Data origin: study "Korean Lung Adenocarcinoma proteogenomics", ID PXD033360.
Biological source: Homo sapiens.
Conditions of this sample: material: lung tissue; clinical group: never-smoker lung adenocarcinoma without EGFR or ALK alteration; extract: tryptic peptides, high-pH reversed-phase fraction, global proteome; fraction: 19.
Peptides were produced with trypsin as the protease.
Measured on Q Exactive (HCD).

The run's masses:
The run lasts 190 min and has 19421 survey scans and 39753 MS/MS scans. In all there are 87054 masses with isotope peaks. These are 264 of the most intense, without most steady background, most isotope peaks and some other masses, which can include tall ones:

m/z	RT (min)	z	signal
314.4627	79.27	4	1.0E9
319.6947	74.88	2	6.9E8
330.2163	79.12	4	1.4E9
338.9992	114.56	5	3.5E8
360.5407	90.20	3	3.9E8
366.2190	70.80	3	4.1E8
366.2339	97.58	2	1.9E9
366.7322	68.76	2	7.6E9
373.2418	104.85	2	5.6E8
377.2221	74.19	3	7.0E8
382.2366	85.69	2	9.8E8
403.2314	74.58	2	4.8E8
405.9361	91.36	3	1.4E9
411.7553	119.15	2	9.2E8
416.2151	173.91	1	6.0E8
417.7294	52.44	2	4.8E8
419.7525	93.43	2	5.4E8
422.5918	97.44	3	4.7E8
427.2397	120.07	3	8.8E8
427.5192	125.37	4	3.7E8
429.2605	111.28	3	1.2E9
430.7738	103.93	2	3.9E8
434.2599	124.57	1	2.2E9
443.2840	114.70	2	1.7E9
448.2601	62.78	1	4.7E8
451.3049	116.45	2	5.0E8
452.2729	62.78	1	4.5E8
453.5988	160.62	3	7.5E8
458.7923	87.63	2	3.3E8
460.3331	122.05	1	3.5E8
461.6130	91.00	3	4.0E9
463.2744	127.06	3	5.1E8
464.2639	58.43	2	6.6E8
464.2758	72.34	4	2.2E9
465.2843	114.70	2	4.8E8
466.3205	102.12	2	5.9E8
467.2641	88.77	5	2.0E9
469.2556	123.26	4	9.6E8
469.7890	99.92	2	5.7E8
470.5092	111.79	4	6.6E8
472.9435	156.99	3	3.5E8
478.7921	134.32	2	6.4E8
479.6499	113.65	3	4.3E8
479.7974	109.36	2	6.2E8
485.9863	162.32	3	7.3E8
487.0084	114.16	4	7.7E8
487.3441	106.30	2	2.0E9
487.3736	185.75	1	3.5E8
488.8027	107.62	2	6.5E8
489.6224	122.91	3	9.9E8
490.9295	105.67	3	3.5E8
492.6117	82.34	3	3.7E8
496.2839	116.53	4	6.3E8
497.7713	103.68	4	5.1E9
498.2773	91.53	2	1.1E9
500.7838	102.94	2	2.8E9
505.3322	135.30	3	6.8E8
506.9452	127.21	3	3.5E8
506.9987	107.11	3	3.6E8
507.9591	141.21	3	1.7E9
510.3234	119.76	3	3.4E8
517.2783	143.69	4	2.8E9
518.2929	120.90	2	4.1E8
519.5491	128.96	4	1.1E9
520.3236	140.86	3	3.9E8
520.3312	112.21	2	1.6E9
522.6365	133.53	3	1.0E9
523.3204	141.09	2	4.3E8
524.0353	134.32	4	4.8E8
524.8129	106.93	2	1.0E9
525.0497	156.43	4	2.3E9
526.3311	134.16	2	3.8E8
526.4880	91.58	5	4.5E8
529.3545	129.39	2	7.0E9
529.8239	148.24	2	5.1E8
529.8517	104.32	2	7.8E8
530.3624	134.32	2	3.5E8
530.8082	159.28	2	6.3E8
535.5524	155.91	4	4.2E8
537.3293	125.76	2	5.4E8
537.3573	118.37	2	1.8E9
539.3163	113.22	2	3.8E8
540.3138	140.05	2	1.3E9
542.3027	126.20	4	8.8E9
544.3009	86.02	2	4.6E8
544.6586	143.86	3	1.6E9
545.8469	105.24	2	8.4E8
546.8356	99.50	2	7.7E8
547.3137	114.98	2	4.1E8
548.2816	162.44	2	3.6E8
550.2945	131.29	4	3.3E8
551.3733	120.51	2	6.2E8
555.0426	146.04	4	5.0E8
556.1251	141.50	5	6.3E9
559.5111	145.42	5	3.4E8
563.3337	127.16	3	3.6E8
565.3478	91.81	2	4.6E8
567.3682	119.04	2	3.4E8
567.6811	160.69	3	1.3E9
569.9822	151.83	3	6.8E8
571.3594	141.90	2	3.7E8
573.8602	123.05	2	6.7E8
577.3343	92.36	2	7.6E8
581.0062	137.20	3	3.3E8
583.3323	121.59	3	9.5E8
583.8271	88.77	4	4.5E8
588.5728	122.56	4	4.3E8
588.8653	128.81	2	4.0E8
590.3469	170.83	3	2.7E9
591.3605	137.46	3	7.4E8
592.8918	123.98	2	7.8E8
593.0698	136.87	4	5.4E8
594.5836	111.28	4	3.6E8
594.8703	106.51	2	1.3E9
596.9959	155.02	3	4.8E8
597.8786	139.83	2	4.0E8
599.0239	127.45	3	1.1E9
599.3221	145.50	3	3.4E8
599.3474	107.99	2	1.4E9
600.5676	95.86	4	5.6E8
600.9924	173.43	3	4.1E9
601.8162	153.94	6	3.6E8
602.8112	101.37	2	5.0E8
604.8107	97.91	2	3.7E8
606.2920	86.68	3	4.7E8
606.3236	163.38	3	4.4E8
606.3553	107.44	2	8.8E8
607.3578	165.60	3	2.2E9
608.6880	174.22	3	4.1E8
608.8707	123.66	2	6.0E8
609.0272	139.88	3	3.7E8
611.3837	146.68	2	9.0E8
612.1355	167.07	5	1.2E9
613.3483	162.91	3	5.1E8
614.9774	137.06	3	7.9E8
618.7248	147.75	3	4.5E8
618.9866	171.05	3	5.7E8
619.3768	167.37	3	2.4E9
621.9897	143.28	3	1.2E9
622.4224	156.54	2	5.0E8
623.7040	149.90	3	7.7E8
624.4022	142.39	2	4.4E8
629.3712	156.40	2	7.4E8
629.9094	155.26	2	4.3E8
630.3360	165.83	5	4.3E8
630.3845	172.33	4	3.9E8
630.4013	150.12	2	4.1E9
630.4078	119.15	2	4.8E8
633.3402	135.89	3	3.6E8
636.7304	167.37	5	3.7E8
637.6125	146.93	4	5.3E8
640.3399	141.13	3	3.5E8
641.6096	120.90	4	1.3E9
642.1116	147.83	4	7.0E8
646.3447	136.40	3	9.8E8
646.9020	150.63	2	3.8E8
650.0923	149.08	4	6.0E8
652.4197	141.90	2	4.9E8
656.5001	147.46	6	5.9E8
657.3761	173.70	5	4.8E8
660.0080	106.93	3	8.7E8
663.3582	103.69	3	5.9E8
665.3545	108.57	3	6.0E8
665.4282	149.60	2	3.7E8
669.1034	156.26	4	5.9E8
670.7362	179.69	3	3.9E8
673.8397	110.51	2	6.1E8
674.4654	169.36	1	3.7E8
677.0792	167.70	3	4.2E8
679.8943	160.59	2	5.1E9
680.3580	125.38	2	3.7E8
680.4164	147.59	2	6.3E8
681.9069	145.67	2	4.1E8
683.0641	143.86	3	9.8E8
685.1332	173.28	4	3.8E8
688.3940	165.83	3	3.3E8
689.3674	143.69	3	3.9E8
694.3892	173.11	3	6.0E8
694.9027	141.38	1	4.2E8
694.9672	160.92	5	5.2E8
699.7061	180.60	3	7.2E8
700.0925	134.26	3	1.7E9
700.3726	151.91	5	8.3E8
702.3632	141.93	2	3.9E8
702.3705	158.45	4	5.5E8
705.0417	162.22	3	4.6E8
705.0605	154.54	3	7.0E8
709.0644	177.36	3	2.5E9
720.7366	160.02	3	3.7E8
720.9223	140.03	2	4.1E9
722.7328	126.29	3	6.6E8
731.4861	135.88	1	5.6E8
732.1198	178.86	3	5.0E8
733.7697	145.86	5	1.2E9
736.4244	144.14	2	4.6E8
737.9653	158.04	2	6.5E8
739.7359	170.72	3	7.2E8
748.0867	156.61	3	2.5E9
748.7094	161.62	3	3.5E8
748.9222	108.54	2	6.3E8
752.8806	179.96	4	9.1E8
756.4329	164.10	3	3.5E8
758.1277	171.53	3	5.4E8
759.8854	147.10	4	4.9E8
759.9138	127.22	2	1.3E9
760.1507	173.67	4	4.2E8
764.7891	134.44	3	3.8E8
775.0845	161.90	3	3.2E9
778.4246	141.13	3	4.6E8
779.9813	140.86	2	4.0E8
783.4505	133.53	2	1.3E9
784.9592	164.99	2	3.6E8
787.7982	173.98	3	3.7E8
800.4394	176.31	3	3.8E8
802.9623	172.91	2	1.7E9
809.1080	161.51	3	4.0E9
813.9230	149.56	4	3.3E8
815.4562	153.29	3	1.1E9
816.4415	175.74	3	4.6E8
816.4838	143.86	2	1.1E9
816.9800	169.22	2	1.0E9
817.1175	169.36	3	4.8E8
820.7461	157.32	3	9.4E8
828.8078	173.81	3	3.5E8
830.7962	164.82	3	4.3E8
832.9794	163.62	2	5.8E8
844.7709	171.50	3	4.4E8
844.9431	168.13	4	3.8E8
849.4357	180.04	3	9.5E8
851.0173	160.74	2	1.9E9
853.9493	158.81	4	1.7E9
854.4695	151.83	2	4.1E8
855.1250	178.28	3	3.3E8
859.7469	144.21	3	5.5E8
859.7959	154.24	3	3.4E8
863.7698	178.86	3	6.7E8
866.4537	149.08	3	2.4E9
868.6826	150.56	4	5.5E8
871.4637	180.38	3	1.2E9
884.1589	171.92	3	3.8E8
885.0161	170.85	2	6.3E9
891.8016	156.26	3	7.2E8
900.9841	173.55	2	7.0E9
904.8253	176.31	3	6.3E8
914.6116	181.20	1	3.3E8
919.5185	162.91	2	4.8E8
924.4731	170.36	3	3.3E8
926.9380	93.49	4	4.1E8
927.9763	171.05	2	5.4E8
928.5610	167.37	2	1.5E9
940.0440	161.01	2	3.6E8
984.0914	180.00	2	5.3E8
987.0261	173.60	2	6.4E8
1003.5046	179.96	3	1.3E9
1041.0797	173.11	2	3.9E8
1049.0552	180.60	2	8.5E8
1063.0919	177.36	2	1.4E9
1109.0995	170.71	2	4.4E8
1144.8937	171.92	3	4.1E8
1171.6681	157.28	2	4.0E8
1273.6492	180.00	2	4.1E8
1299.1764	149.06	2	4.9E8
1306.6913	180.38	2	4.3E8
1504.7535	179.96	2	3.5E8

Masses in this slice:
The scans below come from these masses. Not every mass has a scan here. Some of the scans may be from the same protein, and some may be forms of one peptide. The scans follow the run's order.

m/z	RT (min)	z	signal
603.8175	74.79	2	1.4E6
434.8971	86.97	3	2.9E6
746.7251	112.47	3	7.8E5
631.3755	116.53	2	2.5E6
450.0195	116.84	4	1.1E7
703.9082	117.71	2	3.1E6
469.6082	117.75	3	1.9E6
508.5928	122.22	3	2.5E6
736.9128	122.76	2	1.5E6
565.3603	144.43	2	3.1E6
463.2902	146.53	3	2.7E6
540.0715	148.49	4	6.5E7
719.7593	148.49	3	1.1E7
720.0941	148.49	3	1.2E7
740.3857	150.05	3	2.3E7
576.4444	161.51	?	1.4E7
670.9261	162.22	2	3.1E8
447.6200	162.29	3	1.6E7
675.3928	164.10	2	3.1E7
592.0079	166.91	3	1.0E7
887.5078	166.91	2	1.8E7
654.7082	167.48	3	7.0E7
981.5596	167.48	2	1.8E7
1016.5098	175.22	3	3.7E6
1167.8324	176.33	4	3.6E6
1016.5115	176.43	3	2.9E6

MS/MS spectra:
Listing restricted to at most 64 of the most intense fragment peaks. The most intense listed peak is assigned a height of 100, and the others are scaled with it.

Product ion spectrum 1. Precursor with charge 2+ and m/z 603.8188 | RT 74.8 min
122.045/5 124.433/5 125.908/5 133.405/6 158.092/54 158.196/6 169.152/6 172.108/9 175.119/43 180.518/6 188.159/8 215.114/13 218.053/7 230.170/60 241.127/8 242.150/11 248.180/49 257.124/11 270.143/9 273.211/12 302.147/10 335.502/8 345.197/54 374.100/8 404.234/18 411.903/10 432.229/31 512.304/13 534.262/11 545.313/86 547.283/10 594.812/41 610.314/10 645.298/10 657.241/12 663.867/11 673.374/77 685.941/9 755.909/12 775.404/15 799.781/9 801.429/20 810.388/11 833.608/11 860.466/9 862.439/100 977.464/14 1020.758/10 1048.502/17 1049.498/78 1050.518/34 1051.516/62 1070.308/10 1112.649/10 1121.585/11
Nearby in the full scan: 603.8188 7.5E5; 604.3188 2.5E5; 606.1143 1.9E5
Explained peaks: y(1) 175.119 | y(5) 534.262 | y(7) 775.404 | y(8) 862.439 | b(1) 345.197 | b(2) 432.229 | b(3) 545.313 | b(4) 673.374 | b(5) 801.429 | y(1)-NH3 158.092 | y(2)-NH3 215.114 | y(3)-NH3 302.147 | y(6)-NH3 645.298 | a(2) 404.234 | prec-H2O 2+ 594.812 | int(LQ) 242.150 | int(QQ) 257.124 | cleaved tag 230.170
Call: (tmt)-DSLQQSSGR
ID confidence: firm, 98%

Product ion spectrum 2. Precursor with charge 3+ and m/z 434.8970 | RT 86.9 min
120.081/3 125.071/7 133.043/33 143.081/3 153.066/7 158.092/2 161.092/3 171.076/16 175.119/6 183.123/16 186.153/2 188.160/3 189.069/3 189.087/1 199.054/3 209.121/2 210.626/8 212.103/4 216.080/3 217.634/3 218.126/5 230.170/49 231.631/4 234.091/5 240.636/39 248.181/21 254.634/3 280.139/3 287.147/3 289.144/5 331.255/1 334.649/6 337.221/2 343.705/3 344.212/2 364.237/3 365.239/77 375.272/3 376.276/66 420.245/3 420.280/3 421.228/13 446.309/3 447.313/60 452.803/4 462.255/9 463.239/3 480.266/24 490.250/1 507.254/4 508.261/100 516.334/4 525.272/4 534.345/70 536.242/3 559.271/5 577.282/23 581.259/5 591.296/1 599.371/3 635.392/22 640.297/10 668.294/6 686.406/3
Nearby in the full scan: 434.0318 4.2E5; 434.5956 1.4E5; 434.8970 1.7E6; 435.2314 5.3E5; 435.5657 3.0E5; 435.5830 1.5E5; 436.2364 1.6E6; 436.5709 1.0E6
Explained peaks: y(1) 376.276 | y(2) 447.313 | y(3) 534.345 | y(4) 635.392 | b(2) 508.261 | b(3) 668.294 | y(3)-H2O 516.334 | b(2)-H2O 490.250 | a(2) 480.266 | a(3) 640.297 | int(TS-CO) 161.092 | int(TS-H2O) 171.076 | int(TS) 189.087 | imm. C(cam) 133.043 | cleaved tag 230.170
Call: (tmt)-DYC(cam)TSAK(tmt)
ID confidence: firm, 99%

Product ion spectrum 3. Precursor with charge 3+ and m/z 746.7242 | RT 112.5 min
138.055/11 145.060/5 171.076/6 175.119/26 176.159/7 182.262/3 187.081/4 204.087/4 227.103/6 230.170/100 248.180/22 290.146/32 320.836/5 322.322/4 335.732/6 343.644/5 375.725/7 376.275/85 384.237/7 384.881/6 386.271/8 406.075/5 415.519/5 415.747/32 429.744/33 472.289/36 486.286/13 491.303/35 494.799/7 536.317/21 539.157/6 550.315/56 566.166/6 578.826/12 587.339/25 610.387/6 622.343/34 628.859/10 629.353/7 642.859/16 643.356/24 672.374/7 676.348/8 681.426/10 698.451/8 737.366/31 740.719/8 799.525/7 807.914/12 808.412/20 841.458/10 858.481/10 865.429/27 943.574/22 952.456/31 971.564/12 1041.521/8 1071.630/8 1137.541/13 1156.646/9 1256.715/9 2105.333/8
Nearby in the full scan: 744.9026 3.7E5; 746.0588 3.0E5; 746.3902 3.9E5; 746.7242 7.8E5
Explained peaks: y(1) 376.275 | y(2) 491.303 | y(3) 622.343 | y(4) 737.366 | y(5) 808.412 | y(6) 865.429 | y(7) 952.456 | y(9) 1137.541 | b(1) 386.271 | b(4) 698.451 | b(5) 858.481 | b(5) 2+ 429.744 | b(6) 971.564 | b(6) 2+ 486.286 | b(7) 2+ 550.315 | b(8) 1156.646 | b(8) 2+ 578.826 | b(9) 2+ 642.859 | b(13) 2+ 807.914 | b(3)-NH3 610.387 | b(4)-NH3 681.426 | b(5)-NH3 841.458 | a(6) 943.574 | int(SG) 145.060 | cleaved tag 230.170 | b(9) 2+ 13C 643.356
Call: (tmt)-RLQAC(cam)LQGQSGADMDK(tmt) picked at isotope +2
ID confidence: firm, 99%

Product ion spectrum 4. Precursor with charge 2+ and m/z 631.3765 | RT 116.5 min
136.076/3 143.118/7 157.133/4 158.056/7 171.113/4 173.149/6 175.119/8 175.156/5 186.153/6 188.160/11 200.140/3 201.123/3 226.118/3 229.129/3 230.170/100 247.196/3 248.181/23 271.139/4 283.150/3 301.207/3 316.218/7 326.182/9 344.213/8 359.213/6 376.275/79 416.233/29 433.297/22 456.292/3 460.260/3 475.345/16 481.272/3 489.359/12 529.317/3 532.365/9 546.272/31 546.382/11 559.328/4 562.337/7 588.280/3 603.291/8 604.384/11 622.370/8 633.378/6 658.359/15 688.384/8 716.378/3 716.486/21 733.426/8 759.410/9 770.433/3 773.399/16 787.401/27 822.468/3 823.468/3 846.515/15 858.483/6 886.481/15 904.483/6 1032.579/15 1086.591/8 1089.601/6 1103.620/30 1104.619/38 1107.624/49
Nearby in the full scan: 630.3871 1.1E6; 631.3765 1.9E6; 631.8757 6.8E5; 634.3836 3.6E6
Explained peaks: y(1) 376.275 | y(2) 489.359 | y(3) 546.382 | y(5) 716.486 | b(1) 344.213 | b(3) 546.272 | b(4) 603.291 | b(5) 716.378 | b(6) 773.399 | b(7) 886.481 | a(1) 316.218 | a(5) 688.384 | a(7) 858.483 | prec-H2O 2+ 622.370 | cleaved tag 230.170
Call: (tmt)-NSDGLGIK(tmt)
ID confidence: firm, 99%

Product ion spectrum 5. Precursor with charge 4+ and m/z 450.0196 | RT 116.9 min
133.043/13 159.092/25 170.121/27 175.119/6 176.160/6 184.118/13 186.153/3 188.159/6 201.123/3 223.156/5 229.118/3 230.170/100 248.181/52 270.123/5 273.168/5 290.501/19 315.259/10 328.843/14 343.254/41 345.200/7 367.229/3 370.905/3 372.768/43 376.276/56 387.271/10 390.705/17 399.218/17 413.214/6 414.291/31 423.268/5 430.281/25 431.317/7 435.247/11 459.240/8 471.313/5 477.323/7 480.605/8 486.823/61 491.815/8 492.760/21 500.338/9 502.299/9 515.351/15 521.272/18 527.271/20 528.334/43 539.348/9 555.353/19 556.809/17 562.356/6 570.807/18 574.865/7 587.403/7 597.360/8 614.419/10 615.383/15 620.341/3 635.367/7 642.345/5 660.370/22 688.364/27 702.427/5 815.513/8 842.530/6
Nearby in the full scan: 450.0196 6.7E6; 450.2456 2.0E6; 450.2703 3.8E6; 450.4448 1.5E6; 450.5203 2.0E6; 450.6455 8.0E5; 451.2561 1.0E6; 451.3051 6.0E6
Explained peaks: y(1) 376.276 | y(4) 2+ 372.768 | y(5) 2+ 430.281 | y(6) 2+ 486.823 | y(7) 2+ 555.353 | y(8) 2+ 635.367 | b(1) 343.254 | b(2) 414.291 | b(3) 528.334 | b(4) 688.364 | b(5) 2+ 413.214 | b(7) 2+ 527.271 | y(2)-NH3 515.351 | y(3)-NH3 614.419 | y(5)-NH3 842.530 | a(1) 315.259 | a(3) 500.338 | a(4) 660.370 | int(LD-CO) 201.123 | int(LD) 229.118 | imm. C(cam) 133.043 | cleaved tag 230.170
Call: (tmt)-LANC(cam)HLDLVRK(tmt)
ID confidence: firm, 99%

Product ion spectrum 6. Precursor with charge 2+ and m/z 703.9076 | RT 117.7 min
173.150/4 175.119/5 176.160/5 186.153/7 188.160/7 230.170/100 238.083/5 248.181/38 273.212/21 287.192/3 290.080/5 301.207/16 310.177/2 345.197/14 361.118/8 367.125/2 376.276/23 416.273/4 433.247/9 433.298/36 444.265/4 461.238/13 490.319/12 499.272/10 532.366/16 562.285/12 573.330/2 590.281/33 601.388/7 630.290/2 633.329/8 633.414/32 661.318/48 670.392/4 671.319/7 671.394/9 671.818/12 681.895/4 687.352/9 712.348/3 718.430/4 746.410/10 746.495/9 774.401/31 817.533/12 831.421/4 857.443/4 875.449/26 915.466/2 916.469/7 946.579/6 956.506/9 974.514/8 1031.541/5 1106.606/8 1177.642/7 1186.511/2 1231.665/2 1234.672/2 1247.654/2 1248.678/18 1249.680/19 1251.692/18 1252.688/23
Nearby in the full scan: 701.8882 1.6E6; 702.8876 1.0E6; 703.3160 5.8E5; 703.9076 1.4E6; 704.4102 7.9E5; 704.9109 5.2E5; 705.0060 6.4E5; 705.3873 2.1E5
Explained peaks: y(1) 376.276 | y(2) 433.298 | y(3) 532.366 | y(4) 633.414 | y(5) 746.495 | y(6) 817.533 | y(7) 946.579 | y(8) 1106.606 | b(1) 301.207 | b(2) 461.238 | b(3) 590.281 | b(4) 661.318 | b(5) 774.401 | b(6) 875.449 | b(7) 974.514 | b(8) 1031.541 | y(2)-NH3 416.273 | b(6)-H2O 857.443 | b(7)-H2O 956.506 | a(1) 273.212 | a(2) 433.247 | a(3) 562.285 | a(5) 746.410 | int(C(cam)E) 290.080 | int(C(cam)EA) 361.118 | cleaved tag 230.170
Call: (tmt)-AC(cam)EAITVGK(tmt)
ID confidence: firm, 99%

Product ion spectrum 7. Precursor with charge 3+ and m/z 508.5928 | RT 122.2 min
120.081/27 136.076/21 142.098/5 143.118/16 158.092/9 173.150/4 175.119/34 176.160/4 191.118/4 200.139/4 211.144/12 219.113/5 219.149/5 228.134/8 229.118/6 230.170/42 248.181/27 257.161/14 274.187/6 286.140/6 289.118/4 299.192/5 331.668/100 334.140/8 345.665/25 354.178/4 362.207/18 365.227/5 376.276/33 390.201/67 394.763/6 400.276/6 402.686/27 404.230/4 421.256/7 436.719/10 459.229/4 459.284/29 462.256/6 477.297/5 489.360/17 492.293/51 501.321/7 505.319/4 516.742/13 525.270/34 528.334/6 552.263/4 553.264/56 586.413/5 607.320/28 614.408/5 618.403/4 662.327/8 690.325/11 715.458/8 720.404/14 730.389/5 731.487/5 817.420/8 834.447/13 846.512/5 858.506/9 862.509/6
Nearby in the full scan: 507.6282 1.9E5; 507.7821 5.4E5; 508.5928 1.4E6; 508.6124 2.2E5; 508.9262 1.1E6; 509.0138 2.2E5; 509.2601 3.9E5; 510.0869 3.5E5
Explained peaks: y(1) 175.119 | y(2) 274.187 | y(3) 421.256 | y(4) 492.293 | y(5) 607.320 | y(6) 720.404 | y(7) 834.447 | b(1) 390.201 | b(2) 553.264 | b(3) 690.325 | b(3) 2+ 345.665 | b(4) 2+ 402.686 | b(5) 2+ 459.229 | b(6) 2+ 516.742 | b(7) 2+ 552.263 | y(1)-NH3 158.092 | y(2)-NH3 257.161 | y(3)-NH3 404.230 | y(7)-NH3 817.420 | a(1) 362.207 | a(2) 525.270 | a(3) 662.327 | int(AF-CO) 191.118 | int(NL-CO) 200.139 | int(AF) 219.113 | int(NL) 228.134 | int(LD) 229.118 | int(DAF) 334.140 | imm. F 120.081 | imm. Y 136.076 | cleaved tag 230.170
Call: (tmt)-C(cam)YHNLDAFVR
ID confidence: firm, 99%

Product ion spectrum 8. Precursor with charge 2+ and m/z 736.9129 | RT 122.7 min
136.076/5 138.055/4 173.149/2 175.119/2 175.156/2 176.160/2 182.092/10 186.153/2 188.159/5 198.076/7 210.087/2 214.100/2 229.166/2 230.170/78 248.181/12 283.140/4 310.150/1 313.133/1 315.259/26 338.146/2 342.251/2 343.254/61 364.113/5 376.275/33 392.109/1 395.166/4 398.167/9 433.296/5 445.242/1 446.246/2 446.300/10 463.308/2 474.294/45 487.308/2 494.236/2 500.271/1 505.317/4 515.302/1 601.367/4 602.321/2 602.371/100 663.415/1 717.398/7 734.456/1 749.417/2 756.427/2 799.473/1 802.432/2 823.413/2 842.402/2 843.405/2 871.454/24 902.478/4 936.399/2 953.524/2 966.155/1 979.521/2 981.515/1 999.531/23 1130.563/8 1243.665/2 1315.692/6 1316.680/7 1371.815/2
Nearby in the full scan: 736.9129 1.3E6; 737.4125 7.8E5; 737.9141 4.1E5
Explained peaks: y(1) 376.275 | y(2) 505.317 | y(3) 602.371 | y(4) 717.398 | y(6) 902.478 | y(7) 999.531 | y(7) 2+ 500.271 | y(8) 1130.563 | b(1) 343.254 | b(2) 474.294 | b(5) 756.427 | b(6) 871.454 | y(2)-H2O 487.308 | y(7)-H2O 981.515 | a(1) 315.259 | a(2) 446.300 | int(PGQ) 283.140 | int(PGQD) 398.167 | cleaved tag 230.170
Call: (tmt)-LMPGQDPEK(tmt)
ID confidence: firm, 99%

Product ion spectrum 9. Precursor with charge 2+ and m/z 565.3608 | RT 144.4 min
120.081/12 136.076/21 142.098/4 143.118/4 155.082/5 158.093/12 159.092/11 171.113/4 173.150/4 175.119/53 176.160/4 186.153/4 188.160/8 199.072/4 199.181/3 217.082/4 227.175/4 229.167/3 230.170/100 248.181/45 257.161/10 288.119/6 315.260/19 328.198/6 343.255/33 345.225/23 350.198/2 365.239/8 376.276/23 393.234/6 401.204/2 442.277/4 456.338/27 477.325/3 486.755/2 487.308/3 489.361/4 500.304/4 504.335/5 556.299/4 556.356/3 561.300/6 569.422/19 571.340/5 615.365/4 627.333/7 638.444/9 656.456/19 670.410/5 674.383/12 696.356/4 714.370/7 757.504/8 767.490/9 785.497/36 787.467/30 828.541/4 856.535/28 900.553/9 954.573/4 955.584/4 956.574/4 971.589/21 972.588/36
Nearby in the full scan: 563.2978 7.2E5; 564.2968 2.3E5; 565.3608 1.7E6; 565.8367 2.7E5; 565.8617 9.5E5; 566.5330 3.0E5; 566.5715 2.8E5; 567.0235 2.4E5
Explained peaks: y(1) 175.119 | y(3) 345.225 | y(5) 561.300 | y(6) 674.383 | y(7) 787.467 | b(1) 343.255 | b(2) 456.338 | b(3) 569.422 | b(4) 656.456 | b(5) 785.497 | b(6) 856.535 | y(1)-NH3 158.093 | y(2)-NH3 257.161 | y(3)-NH3 328.198 | b(4)-H2O 638.444 | b(5)-H2O 767.490 | a(1) 315.260 | a(5) 757.504 | a(6) 828.541 | prec-H2O 2+ 556.356 | int(AV-CO) 143.118 | int(AV) 171.113 | int(SE-H2O) 199.072 | int(LL-CO) 199.181 | int(SE) 217.082 | int(LL) 227.175 | int(SEA) 288.119 | int(LSEA) 401.204 | cleaved tag 230.170
Call: (tmt)-ILLSEAVR
ID confidence: firm, 99%

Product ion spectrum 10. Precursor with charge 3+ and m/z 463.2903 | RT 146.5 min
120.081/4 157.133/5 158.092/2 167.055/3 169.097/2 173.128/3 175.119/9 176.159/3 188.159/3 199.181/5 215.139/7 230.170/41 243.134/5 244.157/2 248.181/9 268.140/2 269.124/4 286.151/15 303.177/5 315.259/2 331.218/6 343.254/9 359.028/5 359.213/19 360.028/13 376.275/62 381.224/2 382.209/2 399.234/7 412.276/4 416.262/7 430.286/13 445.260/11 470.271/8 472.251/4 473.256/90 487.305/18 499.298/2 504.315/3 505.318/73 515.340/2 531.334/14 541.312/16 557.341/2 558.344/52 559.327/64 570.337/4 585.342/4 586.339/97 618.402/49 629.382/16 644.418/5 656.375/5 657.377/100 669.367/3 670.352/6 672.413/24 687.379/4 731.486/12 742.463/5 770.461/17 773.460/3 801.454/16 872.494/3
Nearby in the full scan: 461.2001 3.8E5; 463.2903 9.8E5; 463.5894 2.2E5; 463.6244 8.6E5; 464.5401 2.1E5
Explained peaks: y(1) 376.275 | y(2) 505.318 | y(3) 618.402 | y(4) 731.486 | b(1) 359.213 | b(2) 473.256 | b(3) 586.339 | b(4) 657.377 | b(5) 770.461 | y(2)-H2O 487.305 | y(2)-H2O 2+ 244.157 | a(1) 331.218 | a(2) 445.260 | a(3) 558.344 | a(4) 629.382 | a(5) 742.463 | int(LE-CO) 215.139 | int(LE) 243.134 | cleaved tag 230.170
Call: (tmt)-ENLAILEK(tmt)
ID confidence: tentative, 60%
Other candidates: (tmt)-ENLALLEK(tmt), speculative, 35%
Mass alone cannot separate the I and L versions.

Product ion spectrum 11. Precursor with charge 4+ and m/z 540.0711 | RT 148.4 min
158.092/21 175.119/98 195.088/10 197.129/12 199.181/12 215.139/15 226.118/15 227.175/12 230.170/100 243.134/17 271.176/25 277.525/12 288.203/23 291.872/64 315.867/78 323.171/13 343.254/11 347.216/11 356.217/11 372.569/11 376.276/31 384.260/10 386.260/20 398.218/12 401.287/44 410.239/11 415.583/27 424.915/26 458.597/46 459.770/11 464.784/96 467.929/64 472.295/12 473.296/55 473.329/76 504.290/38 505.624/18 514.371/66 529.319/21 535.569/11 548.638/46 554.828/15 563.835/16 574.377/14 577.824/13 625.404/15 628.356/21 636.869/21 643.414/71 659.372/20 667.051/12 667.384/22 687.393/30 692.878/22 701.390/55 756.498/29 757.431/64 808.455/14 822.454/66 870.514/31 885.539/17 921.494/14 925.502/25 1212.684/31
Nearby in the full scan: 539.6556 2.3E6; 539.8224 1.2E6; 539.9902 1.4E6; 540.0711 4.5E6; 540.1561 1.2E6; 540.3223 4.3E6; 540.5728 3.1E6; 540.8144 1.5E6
Explained peaks: y(1) 175.119 | y(2) 288.203 | y(3) 401.287 | y(4) 514.371 | y(5) 643.414 | y(6) 756.498 | y(7) 885.539 | y(10) 1212.684 | b(3) 3+ 277.525 | b(4) 2+ 473.296 | b(4) 3+ 315.867 | b(7) 2+ 636.869 | b(7) 3+ 424.915 | b(8) 2+ 701.390 | b(8) 3+ 467.929 | b(9) 3+ 505.624 | b(10) 2+ 822.454 | b(10) 3+ 548.638 | y(1)-NH3 158.092 | y(2)-NH3 271.176 | y(3)-NH3 384.260 | y(5)-H2O 625.404 | b(4)-NH3 2+ 464.784 | b(6)-NH3 2+ 563.835 | b(7)-NH3 2+ 628.356 | b(8)-NH3 2+ 692.878 | prec-H2O 4+ 535.569 | int(IL-CO) 199.181 | int(EI-CO) 215.139 | int(IL) 227.175 | int(EI) 243.134 | int(IEI) 356.217 | cleaved tag 230.170
Call: (tmt)-SK(tmt)RDPTEEIEILLR
ID confidence: firm, 99%

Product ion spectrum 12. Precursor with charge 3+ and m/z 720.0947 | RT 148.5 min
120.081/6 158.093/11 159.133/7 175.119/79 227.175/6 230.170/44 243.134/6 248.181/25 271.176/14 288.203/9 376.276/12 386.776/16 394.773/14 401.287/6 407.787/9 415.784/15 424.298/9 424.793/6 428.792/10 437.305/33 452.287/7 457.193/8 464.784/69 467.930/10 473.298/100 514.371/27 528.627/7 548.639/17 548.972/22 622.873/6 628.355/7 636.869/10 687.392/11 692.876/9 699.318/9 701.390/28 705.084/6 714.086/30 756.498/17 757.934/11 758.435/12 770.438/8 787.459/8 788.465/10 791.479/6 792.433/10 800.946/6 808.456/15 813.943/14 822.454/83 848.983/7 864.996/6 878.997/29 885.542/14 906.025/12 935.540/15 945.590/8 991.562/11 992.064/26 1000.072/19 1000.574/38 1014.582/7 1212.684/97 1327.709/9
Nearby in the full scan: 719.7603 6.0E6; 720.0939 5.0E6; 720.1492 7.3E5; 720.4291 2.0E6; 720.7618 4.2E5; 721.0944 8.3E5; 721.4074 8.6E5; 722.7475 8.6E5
Explained peaks: y(1) 175.119 | y(2) 288.203 | y(3) 401.287 | y(4) 514.371 | y(6) 756.498 | y(7) 885.542 | y(8) 1014.582 | y(10) 1212.684 | y(11) 1327.709 | b(3) 2+ 415.784 | b(4) 945.590 | b(4) 2+ 473.298 | b(7) 2+ 636.869 | b(8) 2+ 701.390 | b(9) 2+ 757.934 | b(10) 2+ 822.454 | b(11) 2+ 878.997 | b(12) 2+ 935.540 | y(1)-NH3 158.093 | y(2)-NH3 271.176 | b(4)-NH3 2+ 464.784 | b(7)-NH3 2+ 628.355 | b(8)-NH3 2+ 692.876 | b(10)-NH3 2+ 813.943 | prec-NH3 3+ 714.086 | int(IL) 227.175 | int(EI) 243.134 | int(PTEE) 457.193 | int(PTEEIE) 699.318 | cleaved tag 230.170 | b(9) 2+ 13C 758.435
Call: (tmt)-SK(tmt)RDPTEEIEILLR picked at isotope +1
ID confidence: firm, 99%

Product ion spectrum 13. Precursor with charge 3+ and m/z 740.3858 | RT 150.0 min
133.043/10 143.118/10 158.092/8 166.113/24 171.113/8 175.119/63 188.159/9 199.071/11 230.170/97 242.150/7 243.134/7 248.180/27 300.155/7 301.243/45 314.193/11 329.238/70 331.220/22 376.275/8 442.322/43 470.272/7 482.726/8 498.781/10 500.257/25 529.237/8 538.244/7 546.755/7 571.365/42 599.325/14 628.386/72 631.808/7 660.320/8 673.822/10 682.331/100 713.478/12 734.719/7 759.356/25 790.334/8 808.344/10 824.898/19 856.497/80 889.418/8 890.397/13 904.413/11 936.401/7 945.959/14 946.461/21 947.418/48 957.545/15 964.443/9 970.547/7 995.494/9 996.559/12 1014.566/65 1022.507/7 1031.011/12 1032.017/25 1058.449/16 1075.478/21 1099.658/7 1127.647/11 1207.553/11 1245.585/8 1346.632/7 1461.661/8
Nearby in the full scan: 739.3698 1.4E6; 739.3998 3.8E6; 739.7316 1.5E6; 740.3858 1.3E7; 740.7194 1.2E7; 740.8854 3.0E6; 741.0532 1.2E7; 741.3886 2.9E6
Explained peaks: y(1) 175.119 | y(2) 331.220 | y(2) 2+ 166.113 | y(8) 964.443 | y(8) 2+ 482.726 | y(9) 2+ 546.755 | y(11) 2+ 631.808 | y(12) 2+ 682.331 | y(15) 2+ 824.898 | y(16) 2+ 889.418 | y(17) 2+ 945.959 | b(1) 329.238 | b(2) 442.322 | b(3) 571.365 | b(4) 628.386 | b(6) 856.497 | b(7) 957.545 | b(8) 1014.566 | b(9) 1127.647 | y(1)-NH3 158.092 | y(2)-NH3 314.193 | y(4)-NH3 500.257 | y(5)-NH3 599.325 | y(6)-NH3 759.356 | y(7)-NH3 890.397 | y(8)-NH3 947.418 | y(9)-NH3 1075.478 | y(9)-NH3 2+ 538.244 | y(11)-NH3 1245.585 | y(12)-NH3 1346.632 | y(12)-NH3 2+ 673.822 | y(13)-NH3 1461.661 | b(8)-H2O 996.559 | a(1) 301.243 | a(9) 1099.658 | int(GL-CO) 143.118 | int(GL) 171.113 | int(LQ) 242.150 | int(IE) 243.134 | int(IEG) 300.155 | imm. C(cam) 133.043 | cleaved tag 230.170 | y(17) 2+ 13C 946.461
Call: (tmt)-VIEGLDTGLQGMC(cam)VGERR
ID confidence: firm, 99%

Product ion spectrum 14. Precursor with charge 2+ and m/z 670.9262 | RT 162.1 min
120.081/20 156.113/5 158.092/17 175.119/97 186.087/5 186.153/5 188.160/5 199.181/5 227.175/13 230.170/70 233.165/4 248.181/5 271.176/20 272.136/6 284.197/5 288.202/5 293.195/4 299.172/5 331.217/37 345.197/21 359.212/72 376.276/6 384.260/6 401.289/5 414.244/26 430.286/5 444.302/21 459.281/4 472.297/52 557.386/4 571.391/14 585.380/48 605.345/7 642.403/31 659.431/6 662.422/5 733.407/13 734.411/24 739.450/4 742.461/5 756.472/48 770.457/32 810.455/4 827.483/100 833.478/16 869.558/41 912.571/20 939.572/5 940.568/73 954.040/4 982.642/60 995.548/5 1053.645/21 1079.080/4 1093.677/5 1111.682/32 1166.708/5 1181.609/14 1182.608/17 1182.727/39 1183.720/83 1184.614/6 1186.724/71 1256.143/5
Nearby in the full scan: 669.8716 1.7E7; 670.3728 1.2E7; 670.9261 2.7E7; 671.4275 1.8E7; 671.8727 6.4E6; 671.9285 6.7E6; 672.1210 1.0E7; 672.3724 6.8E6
Explained peaks: y(1) 175.119 | y(2) 288.202 | y(3) 401.289 | y(5) 571.391 | y(7) 756.472 | y(8) 869.558 | y(9) 982.642 | b(1) 359.212 | b(2) 472.297 | b(3) 585.380 | b(4) 642.403 | b(5) 770.457 | b(6) 827.483 | b(7) 940.568 | b(8) 1053.645 | y(1)-NH3 158.092 | y(2)-NH3 271.176 | y(3)-NH3 384.260 | y(7)-NH3 739.450 | b(6)-NH3 810.455 | a(1) 331.217 | a(2) 444.302 | a(3) 557.386 | a(5) 742.461 | a(7) 912.571 | int(GQ) 186.087 | int(LL-CO) 199.181 | int(LL) 227.175 | int(LLG) 284.197 | int(LGQ) 299.172 | cleaved tag 230.170
Call: (tmt)-ELLGQGLLLR
ID confidence: firm, 99%

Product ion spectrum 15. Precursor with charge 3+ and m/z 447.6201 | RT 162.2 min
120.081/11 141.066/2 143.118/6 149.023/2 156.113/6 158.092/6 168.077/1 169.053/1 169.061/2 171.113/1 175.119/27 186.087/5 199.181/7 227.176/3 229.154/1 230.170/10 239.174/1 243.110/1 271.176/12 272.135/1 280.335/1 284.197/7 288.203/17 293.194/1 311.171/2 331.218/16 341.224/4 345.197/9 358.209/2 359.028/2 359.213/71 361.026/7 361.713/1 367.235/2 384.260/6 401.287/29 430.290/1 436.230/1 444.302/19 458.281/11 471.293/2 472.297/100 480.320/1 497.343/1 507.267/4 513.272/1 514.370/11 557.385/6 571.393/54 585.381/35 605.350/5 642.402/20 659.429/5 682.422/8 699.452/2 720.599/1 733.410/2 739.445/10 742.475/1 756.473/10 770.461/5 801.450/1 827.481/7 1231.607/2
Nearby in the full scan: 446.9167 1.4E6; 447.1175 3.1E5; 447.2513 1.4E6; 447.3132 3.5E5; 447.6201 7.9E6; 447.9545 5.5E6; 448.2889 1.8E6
The same neutral mass as scan 14, in a different charge state and at about the same time. Recurring here: that scan's b(4), b(5), b(6), y(1), y(2), y(3), y(5) and y(7).
Explained peaks: y(1) 175.119 | y(2) 288.203 | y(3) 401.287 | y(4) 514.370 | y(5) 571.393 | y(6) 699.452 | y(7) 756.473 | b(1) 359.213 | b(2) 472.297 | b(3) 585.381 | b(4) 642.402 | b(5) 770.461 | b(6) 827.481 | y(1)-NH3 158.092 | y(2)-NH3 271.176 | y(3)-NH3 384.260 | y(4)-NH3 497.343 | y(6)-NH3 682.422 | y(7)-NH3 739.445 | a(1) 331.218 | a(2) 444.302 | a(3) 557.385 | int(LG-CO) 143.118 | int(LG) 171.113 | int(GQ) 186.087 | int(LL-CO) 199.181 | int(LL) 227.176 | int(GQG) 243.110 | int(LLG) 284.197 | cleaved tag 230.170
Call: (tmt)-ELLGQGLLLR
ID confidence: firm, 99%
Probable co-eluting peptide: (tmt)-DLFQVAFNR [z=3] - y(3) 436.230 | b(2) 458.281 | y(4) 507.267 | b(3) 605.350 | b(4) 733.410

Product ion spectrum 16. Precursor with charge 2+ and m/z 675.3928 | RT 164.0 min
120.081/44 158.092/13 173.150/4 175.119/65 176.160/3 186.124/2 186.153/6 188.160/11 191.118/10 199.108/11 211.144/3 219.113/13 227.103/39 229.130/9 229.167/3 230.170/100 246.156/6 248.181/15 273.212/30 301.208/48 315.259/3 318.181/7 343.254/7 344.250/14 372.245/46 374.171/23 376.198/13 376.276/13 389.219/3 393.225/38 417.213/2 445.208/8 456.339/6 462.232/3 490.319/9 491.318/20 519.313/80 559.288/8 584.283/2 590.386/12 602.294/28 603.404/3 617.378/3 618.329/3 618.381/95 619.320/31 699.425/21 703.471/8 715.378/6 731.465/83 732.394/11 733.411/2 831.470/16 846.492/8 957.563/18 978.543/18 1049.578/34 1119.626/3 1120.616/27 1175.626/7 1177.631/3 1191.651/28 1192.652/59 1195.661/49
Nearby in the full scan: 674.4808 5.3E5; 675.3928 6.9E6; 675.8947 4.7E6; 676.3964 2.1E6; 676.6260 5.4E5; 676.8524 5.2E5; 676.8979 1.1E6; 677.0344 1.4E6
Explained peaks: y(1) 175.119 | y(2) 246.156 | y(3) 393.225 | y(5) 619.320 | y(7) 831.470 | y(8) 978.543 | y(9) 1049.578 | b(1) 301.208 | b(2) 372.245 | b(3) 519.313 | b(4) 618.381 | b(5) 731.465 | b(7) 957.563 | y(1)-NH3 158.092 | y(2)-NH3 229.130 | y(3)-NH3 376.198 | y(5)-NH3 602.294 | y(6)-NH3 715.378 | a(1) 273.212 | a(2) 344.250 | a(3) 491.318 | a(4) 590.386 | a(5) 703.471 | int(AF-CO) 191.118 | int(PE-CO) 199.108 | int(LP) 211.144 | int(AF) 219.113 | int(PE) 227.103 | int(AFV) 318.181 | int(PEF) 374.171 | int(PEFA) 445.208 | imm. F 120.081 | cleaved tag 230.170
Call: (tmt)-AAFVLPEFAR
ID confidence: firm, 99%

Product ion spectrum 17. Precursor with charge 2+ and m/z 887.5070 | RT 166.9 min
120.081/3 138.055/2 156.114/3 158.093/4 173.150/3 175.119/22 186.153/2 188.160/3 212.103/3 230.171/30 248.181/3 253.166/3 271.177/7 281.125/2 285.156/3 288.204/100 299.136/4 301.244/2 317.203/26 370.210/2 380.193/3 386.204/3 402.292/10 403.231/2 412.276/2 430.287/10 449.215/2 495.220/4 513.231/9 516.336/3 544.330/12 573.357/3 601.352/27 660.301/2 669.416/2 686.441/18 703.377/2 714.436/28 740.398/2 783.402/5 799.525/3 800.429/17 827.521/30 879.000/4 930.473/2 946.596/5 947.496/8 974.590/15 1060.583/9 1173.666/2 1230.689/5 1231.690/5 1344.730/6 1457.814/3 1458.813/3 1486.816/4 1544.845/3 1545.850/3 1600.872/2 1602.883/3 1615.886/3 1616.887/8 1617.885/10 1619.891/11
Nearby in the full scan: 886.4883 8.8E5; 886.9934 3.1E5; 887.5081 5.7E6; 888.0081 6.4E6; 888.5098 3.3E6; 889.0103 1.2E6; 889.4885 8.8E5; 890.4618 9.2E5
Explained peaks: y(1) 175.119 | y(2) 288.204 | y(3) 403.231 | y(7) 703.377 | y(8) 800.429 | y(9) 947.496 | y(10) 1060.583 | y(11) 1173.666 | y(12) 1230.689 | y(13) 1344.730 | y(14) 1457.814 | b(1) 317.203 | b(2) 430.287 | b(3) 544.330 | b(4) 601.352 | b(5) 714.436 | b(6) 827.521 | b(7) 974.590 | b(13) 1486.816 | y(1)-NH3 158.093 | y(2)-NH3 271.177 | y(3)-NH3 386.204 | y(8)-NH3 783.402 | y(9)-NH3 930.473 | b(2)-H2O 412.276 | a(2) 402.292 | a(3) 516.336 | a(4) 573.357 | a(5) 686.441 | a(6) 799.525 | a(7) 946.596 | a(13) 1458.813 | prec-NH3 2+ 879.000 | int(PGG) 212.103 | int(ING) 285.156 | int(PGGS) 299.136 | int(PGGSVD) 513.231 | imm. F 120.081 | cleaved tag 230.171 | y(12) 13C 1231.690
Call: (tmt)-SINGILFPGGSVDLR
ID confidence: firm, 99%

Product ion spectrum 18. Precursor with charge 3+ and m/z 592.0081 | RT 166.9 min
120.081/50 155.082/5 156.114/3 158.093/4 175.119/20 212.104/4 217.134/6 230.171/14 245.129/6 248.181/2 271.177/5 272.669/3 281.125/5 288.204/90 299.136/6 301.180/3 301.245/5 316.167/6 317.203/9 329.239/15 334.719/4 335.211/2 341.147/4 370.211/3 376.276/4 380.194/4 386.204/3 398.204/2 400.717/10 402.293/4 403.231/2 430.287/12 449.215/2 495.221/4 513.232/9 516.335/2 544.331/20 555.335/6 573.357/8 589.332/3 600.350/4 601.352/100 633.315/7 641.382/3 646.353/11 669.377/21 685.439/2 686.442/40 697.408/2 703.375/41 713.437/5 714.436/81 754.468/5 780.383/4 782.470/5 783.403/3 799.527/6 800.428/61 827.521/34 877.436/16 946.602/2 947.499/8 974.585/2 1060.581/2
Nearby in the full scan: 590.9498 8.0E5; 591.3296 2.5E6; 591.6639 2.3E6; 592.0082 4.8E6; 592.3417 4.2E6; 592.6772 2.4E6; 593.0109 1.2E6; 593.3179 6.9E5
Same neutral mass as scan 17, in a different charge state and at about the same time. Recurring here: that scan's b(7), y(1), y(2), y(3), y(7), y(8), y(9) and y(10).
Explained peaks: y(1) 175.119 | y(2) 288.204 | y(3) 403.231 | y(5) 589.332 | y(6) 646.353 | y(7) 703.375 | y(8) 800.428 | y(8) 2+ 400.717 | y(9) 947.499 | y(10) 1060.581 | b(1) 317.203 | b(2) 430.287 | b(3) 544.331 | b(4) 601.352 | b(5) 714.436 | b(6) 827.521 | b(7) 974.585 | y(1)-NH3 158.093 | y(2)-NH3 271.177 | y(3)-NH3 386.204 | y(8)-NH3 783.403 | b(5)-NH3 697.408 | a(2) 402.293 | a(3) 516.335 | a(4) 573.357 | a(5) 686.442 | a(6) 799.527 | int(PG) 155.082 | int(PGG) 212.104 | int(FP-CO) 217.134 | int(FP) 245.129 | int(PGGS) 299.136 | int(PGGSV) 398.204 | int(PGGSVD) 513.232 | imm. F 120.081 | cleaved tag 230.171
Call: (tmt)-SINGILFPGGSVDLR
ID confidence: firm, 99%
Probable co-eluting peptide: (tmt)-VPENLLPFAVQC(cam)R [z=3] - b(3) 555.335 | y(5) 633.315 | b(4) 669.377 | y(6) 780.383 | y(7) 877.436

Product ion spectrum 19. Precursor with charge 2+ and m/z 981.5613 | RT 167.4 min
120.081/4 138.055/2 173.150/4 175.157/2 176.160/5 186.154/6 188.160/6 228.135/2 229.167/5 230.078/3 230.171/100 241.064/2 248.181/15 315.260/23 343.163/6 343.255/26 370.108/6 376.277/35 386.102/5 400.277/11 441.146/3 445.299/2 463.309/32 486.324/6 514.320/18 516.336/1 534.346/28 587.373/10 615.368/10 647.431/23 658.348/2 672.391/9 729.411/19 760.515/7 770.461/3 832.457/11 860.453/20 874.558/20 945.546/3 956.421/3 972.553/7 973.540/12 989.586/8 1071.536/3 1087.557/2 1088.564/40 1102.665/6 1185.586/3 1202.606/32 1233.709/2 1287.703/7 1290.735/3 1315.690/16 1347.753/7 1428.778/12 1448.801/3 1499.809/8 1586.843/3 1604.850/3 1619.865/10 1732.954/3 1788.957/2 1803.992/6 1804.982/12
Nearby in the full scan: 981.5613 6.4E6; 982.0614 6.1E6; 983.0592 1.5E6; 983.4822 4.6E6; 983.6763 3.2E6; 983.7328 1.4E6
Explained peaks: y(1) 376.277 | y(2) 463.309 | y(3) 534.346 | y(4) 647.431 | y(5) 760.515 | y(6) 874.558 | y(7) 989.586 | y(8) 1102.665 | y(9) 1233.709 | y(10) 1290.735 | y(11) 1347.753 | y(12) 1448.801 | y(14) 1619.865 | b(1) 343.255 | b(2) 400.277 | b(3) 514.320 | b(4) 615.368 | b(5) 672.391 | b(6) 729.411 | b(7) 860.453 | b(8) 973.540 | b(9) 1088.564 | b(10) 1202.606 | b(11) 1315.690 | b(12) 1428.778 | b(13) 1499.809 | b(14) 1586.843 | y(2)-H2O 445.299 | y(3)-H2O 516.336 | b(9)-NH3 1071.536 | b(10)-NH3 1185.586 | a(1) 315.260 | a(3) 486.324 | a(4) 587.373 | a(7) 832.457 | a(8) 945.546 | a(11) 1287.703 | prec-H2O 2+ 972.553 | int(NI) 228.135 | int(DN) 230.078 | int(LDN) 343.163 | cleaved tag 230.171
Call: (tmt)-IGNTGGMLDNILASK(tmt)
ID confidence: firm, 99%

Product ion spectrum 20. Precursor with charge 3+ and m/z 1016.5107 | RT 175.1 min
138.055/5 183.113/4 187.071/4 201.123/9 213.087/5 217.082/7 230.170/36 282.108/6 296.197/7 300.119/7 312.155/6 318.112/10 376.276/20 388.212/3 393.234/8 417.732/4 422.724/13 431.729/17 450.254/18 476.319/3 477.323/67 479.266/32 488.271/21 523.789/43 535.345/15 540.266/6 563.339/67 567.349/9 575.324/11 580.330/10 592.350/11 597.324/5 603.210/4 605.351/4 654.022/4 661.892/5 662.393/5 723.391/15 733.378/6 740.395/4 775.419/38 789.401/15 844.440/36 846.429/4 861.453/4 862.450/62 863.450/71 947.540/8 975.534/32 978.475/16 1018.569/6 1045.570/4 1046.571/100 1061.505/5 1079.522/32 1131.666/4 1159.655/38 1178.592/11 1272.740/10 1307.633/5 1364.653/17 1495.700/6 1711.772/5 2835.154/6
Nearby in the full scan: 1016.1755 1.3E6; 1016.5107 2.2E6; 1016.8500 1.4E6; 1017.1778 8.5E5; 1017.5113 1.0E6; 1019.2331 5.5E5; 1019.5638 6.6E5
Explained peaks: y(1) 376.276 | y(2) 477.323 | y(3) 592.350 | y(4) 723.391 | b(1) 393.234 | b(2) 450.254 | b(3) 563.339 | b(5) 775.419 | b(6) 862.450 | b(7) 975.534 | b(8) 1046.571 | b(9) 1159.655 | b(10) 1272.740 | y(3)-NH3 575.324 | y(6)-CH4SO 863.450 | y(7)-CH4SO 978.475 | y(8)-CH4SO 1079.522 | y(9)-CH4SO 1178.592 | y(10)-CH4SO 1307.633 | y(11)-CH4SO 1364.653 | y(12)-CH4SO 1495.700 | y(14)-CH4SO 1711.772 | b(6)-H2O 844.440 | a(3) 535.345 | a(7) 947.540 | a(9) 1131.666 | int(SL-H2O) 183.113 | int(GE) 187.071 | int(SL) 201.123 | int(PD) 213.087 | int(SE) 217.082 | int(PDS-H2O) 282.108 | int(PDS) 300.119 | int(EMG) 318.112 | int(PDSLAI) 597.324 | cleaved tag 230.170
Call: (tmt)-YGLPDSLAILSEMGEVTDGM(ox)MDTK(tmt)
ID confidence: tentative, 55%
Other candidates: (tmt)-YGLPDSLAILSEM(ox)GEVTDGMMDTK(tmt), speculative, 35%
The site of the modification is ambiguous.

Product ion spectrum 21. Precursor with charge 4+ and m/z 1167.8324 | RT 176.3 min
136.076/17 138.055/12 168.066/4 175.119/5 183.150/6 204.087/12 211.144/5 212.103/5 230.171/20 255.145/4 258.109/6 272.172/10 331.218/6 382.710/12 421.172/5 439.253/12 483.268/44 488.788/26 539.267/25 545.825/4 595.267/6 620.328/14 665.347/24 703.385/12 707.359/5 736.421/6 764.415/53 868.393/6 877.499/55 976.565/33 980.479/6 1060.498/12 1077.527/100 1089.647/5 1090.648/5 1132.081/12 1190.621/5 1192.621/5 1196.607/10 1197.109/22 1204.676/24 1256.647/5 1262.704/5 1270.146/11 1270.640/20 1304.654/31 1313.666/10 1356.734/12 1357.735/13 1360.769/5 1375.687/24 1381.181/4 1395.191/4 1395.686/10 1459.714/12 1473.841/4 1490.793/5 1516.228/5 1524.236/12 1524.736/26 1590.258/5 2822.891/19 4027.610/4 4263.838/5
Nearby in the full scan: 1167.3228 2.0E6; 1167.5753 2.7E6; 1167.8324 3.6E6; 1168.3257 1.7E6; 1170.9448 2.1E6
Explained peaks: y(1) 175.119 | y(2) 272.172 | y(4) 483.268 | y(5) 620.328 | y(6) 707.359 | y(8) 980.479 | y(9) 1077.527 | y(9) 2+ 539.267 | y(10) 1190.621 | y(11) 1304.654 | y(12) 1375.687 | b(1) 331.218 | b(4) 665.347 | b(5) 764.415 | b(6) 877.499 | b(7) 976.565 | b(8) 1089.647 | b(9) 1204.676 | b(11) 1360.769 | b(12) 1473.841 | b(18) 2+ 1132.081 | b(19) 2+ 1196.607 | b(20) 2+ 1270.146 | b(21) 2+ 1313.666 | b(22) 2+ 1395.191 | b(23) 2+ 1459.714 | b(24) 2+ 1524.236 | y(2)-NH3 255.145 | y(9)-NH3 1060.498 | a(5) 736.421 | int(LP-CO) 183.150 | int(LP) 211.144 | int(PN) 212.103 | int(PLC(cam)SH) 595.267 | imm. Y 136.076 | cleaved tag 230.171 | b(8) 13C 1090.648 | b(19) 2+ 13C 1197.109 | b(20) 2+ 13C 1270.640 | b(22) 2+ 13C 1395.686 | b(24) 2+ 13C 1524.736
Call: (tmt)-TYGNVLVLDGVIQC(cam)TERDEFSYQ(deam)EMIANLPLC(cam)SHPNPR picked at isotope +2
ID confidence: tentative, 55%
Other candidates: (tmt)-TYGNVLVLDGVIQC(cam)TERDEFSYQEMIANLPLC(cam)SHPNPR picked at isotope +3, speculative, 30%
The extra dalton could be deamidation or an isotope peak.

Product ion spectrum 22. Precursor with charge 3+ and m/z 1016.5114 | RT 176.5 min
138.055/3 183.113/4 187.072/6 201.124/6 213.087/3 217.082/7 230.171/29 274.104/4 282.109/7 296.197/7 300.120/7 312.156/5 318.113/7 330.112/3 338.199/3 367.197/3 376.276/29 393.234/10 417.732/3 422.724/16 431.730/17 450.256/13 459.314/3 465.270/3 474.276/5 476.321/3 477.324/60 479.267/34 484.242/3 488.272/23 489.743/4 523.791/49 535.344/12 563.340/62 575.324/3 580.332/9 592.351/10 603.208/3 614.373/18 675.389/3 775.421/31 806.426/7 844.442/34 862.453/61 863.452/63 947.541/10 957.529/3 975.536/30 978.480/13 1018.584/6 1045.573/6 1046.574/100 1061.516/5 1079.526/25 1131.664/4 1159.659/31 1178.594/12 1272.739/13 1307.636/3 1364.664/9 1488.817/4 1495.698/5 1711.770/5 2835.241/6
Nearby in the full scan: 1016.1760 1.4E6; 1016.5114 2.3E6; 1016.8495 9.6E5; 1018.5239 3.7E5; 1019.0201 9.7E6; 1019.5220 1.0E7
Explained peaks: y(1) 376.276 | y(2) 477.324 | y(3) 592.351 | b(1) 393.234 | b(2) 450.256 | b(3) 563.340 | b(5) 775.421 | b(6) 862.453 | b(7) 975.536 | b(8) 1046.574 | b(9) 1159.659 | b(10) 1272.739 | b(12) 1488.817 | y(2)-H2O 459.314 | y(3)-NH3 575.324 | y(5)-CH4SO 806.426 | y(6)-CH4SO 863.452 | y(7)-CH4SO 978.480 | y(8)-CH4SO 1079.526 | y(9)-CH4SO 1178.594 | y(10)-CH4SO 1307.636 | y(11)-CH4SO 1364.664 | y(12)-CH4SO 1495.698 | y(14)-CH4SO 1711.770 | b(6)-H2O 844.442 | b(7)-H2O 957.529 | a(3) 535.344 | a(7) 947.541 | a(8) 1018.584 | a(9) 1131.664 | int(SL-H2O) 183.113 | int(GE) 187.072 | int(SL) 201.124 | int(PD) 213.087 | int(SE) 217.082 | int(TDG) 274.104 | int(PDS-H2O) 282.109 | int(PDS) 300.120 | int(EMG) 318.113 | int(PDSLA) 484.242 | cleaved tag 230.171
Call: (tmt)-YGLPDSLAILSEMGEVTDGM(ox)MDTK(tmt)
ID confidence: tentative, 50%
Other candidates: (tmt)-YGLPDSLAILSEMGEVTDGMM(ox)DTK(tmt), speculative, 20%; (tmt)-YGLPDSLAILSEM(ox)GEVTDGMMDTK(tmt), speculative, 20%
The site of the modification is ambiguous.

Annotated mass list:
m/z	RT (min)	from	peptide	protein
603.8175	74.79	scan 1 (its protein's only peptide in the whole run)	(tmt)-DSLQQSSGR	DMD (rests on one peptide)
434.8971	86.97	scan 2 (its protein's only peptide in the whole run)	(tmt)-DYC(cam)TSAK(tmt)	GPS1 (rests on one peptide)
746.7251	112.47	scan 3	(tmt)-RLQAC(cam)LQGQSGADMDK(tmt) picked at isotope +2	SH3BP1 (or a close relative)
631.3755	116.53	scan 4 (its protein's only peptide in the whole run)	(tmt)-NSDGLGIK(tmt)	KDM2A (rests on one peptide)
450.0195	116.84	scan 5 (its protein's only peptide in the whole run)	(tmt)-LANC(cam)HLDLVRK(tmt)	FCHO2 (rests on one peptide)
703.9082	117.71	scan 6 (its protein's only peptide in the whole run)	(tmt)-AC(cam)EAITVGK(tmt)	GNL1 (rests on one peptide)
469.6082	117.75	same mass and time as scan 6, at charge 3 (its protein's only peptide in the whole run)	(tmt)-AC(cam)EAITVGK(tmt)	GNL1 (rests on one peptide)
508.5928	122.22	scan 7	(tmt)-C(cam)YHNLDAFVR	CNOT1
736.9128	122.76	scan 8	(tmt)-LMPGQDPEK(tmt)	FKBP10
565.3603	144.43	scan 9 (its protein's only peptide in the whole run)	(tmt)-ILLSEAVR	ATL1 (rests on one peptide)
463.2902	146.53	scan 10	(tmt)-ENLAILEK(tmt) (I or L uncertain)	UBE2Q1 (or a close relative)
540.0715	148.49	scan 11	(tmt)-SK(tmt)RDPTEEIEILLR	RPS6KA3
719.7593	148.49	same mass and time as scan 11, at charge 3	(tmt)-SK(tmt)RDPTEEIEILLR	RPS6KA3
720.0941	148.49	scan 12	(tmt)-SK(tmt)RDPTEEIEILLR picked at isotope +1	RPS6KA3
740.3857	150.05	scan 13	(tmt)-VIEGLDTGLQGMC(cam)VGERR	FKBP10
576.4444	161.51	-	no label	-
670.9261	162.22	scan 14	(tmt)-ELLGQGLLLR	EIF3CL (or a close relative)
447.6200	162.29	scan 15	(tmt)-ELLGQGLLLR	EIF3CL (or a close relative)
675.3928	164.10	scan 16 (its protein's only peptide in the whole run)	(tmt)-AAFVLPEFAR	SRM (rests on one peptide)
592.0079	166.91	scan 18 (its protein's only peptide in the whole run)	(tmt)-SINGILFPGGSVDLR	GGH (rests on one peptide)
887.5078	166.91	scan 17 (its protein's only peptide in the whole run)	(tmt)-SINGILFPGGSVDLR	GGH (rests on one peptide)
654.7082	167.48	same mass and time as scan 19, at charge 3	(tmt)-IGNTGGMLDNILASK(tmt)	ACLY
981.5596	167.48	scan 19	(tmt)-IGNTGGMLDNILASK(tmt)	ACLY
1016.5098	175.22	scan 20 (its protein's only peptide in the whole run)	(tmt)-YGLPDSLAILSEMGEVTDGM(ox)MDTK(tmt) (site uncertain)	CCDC47 (rests on one peptide)
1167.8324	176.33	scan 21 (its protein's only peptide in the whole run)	(tmt)-TYGNVLVLDGVIQC(cam)TERDEFSYQ(deam)EMIANLPLC(cam)SHPNPR picked at isotope +2 (uncertain)	SRM (rests on one peptide)
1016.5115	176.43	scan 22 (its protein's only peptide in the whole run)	(tmt)-YGLPDSLAILSEMGEVTDGM(ox)MDTK(tmt) (site uncertain)	CCDC47 (rests on one peptide)

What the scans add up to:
- Scans 8 and 13: 2 peptides of Peptidyl-prolyl cis-trans isomerase FKBP10 (FKBP10, Q96AY3). These scans cover residues 435-452 and 537-545 of its 582 residues.
- Scans 16 and 21: 2 peptides of Spermidine synthase (SRM, P19623). These scans cover residues 58-95 and 286-295 of its 302 residues.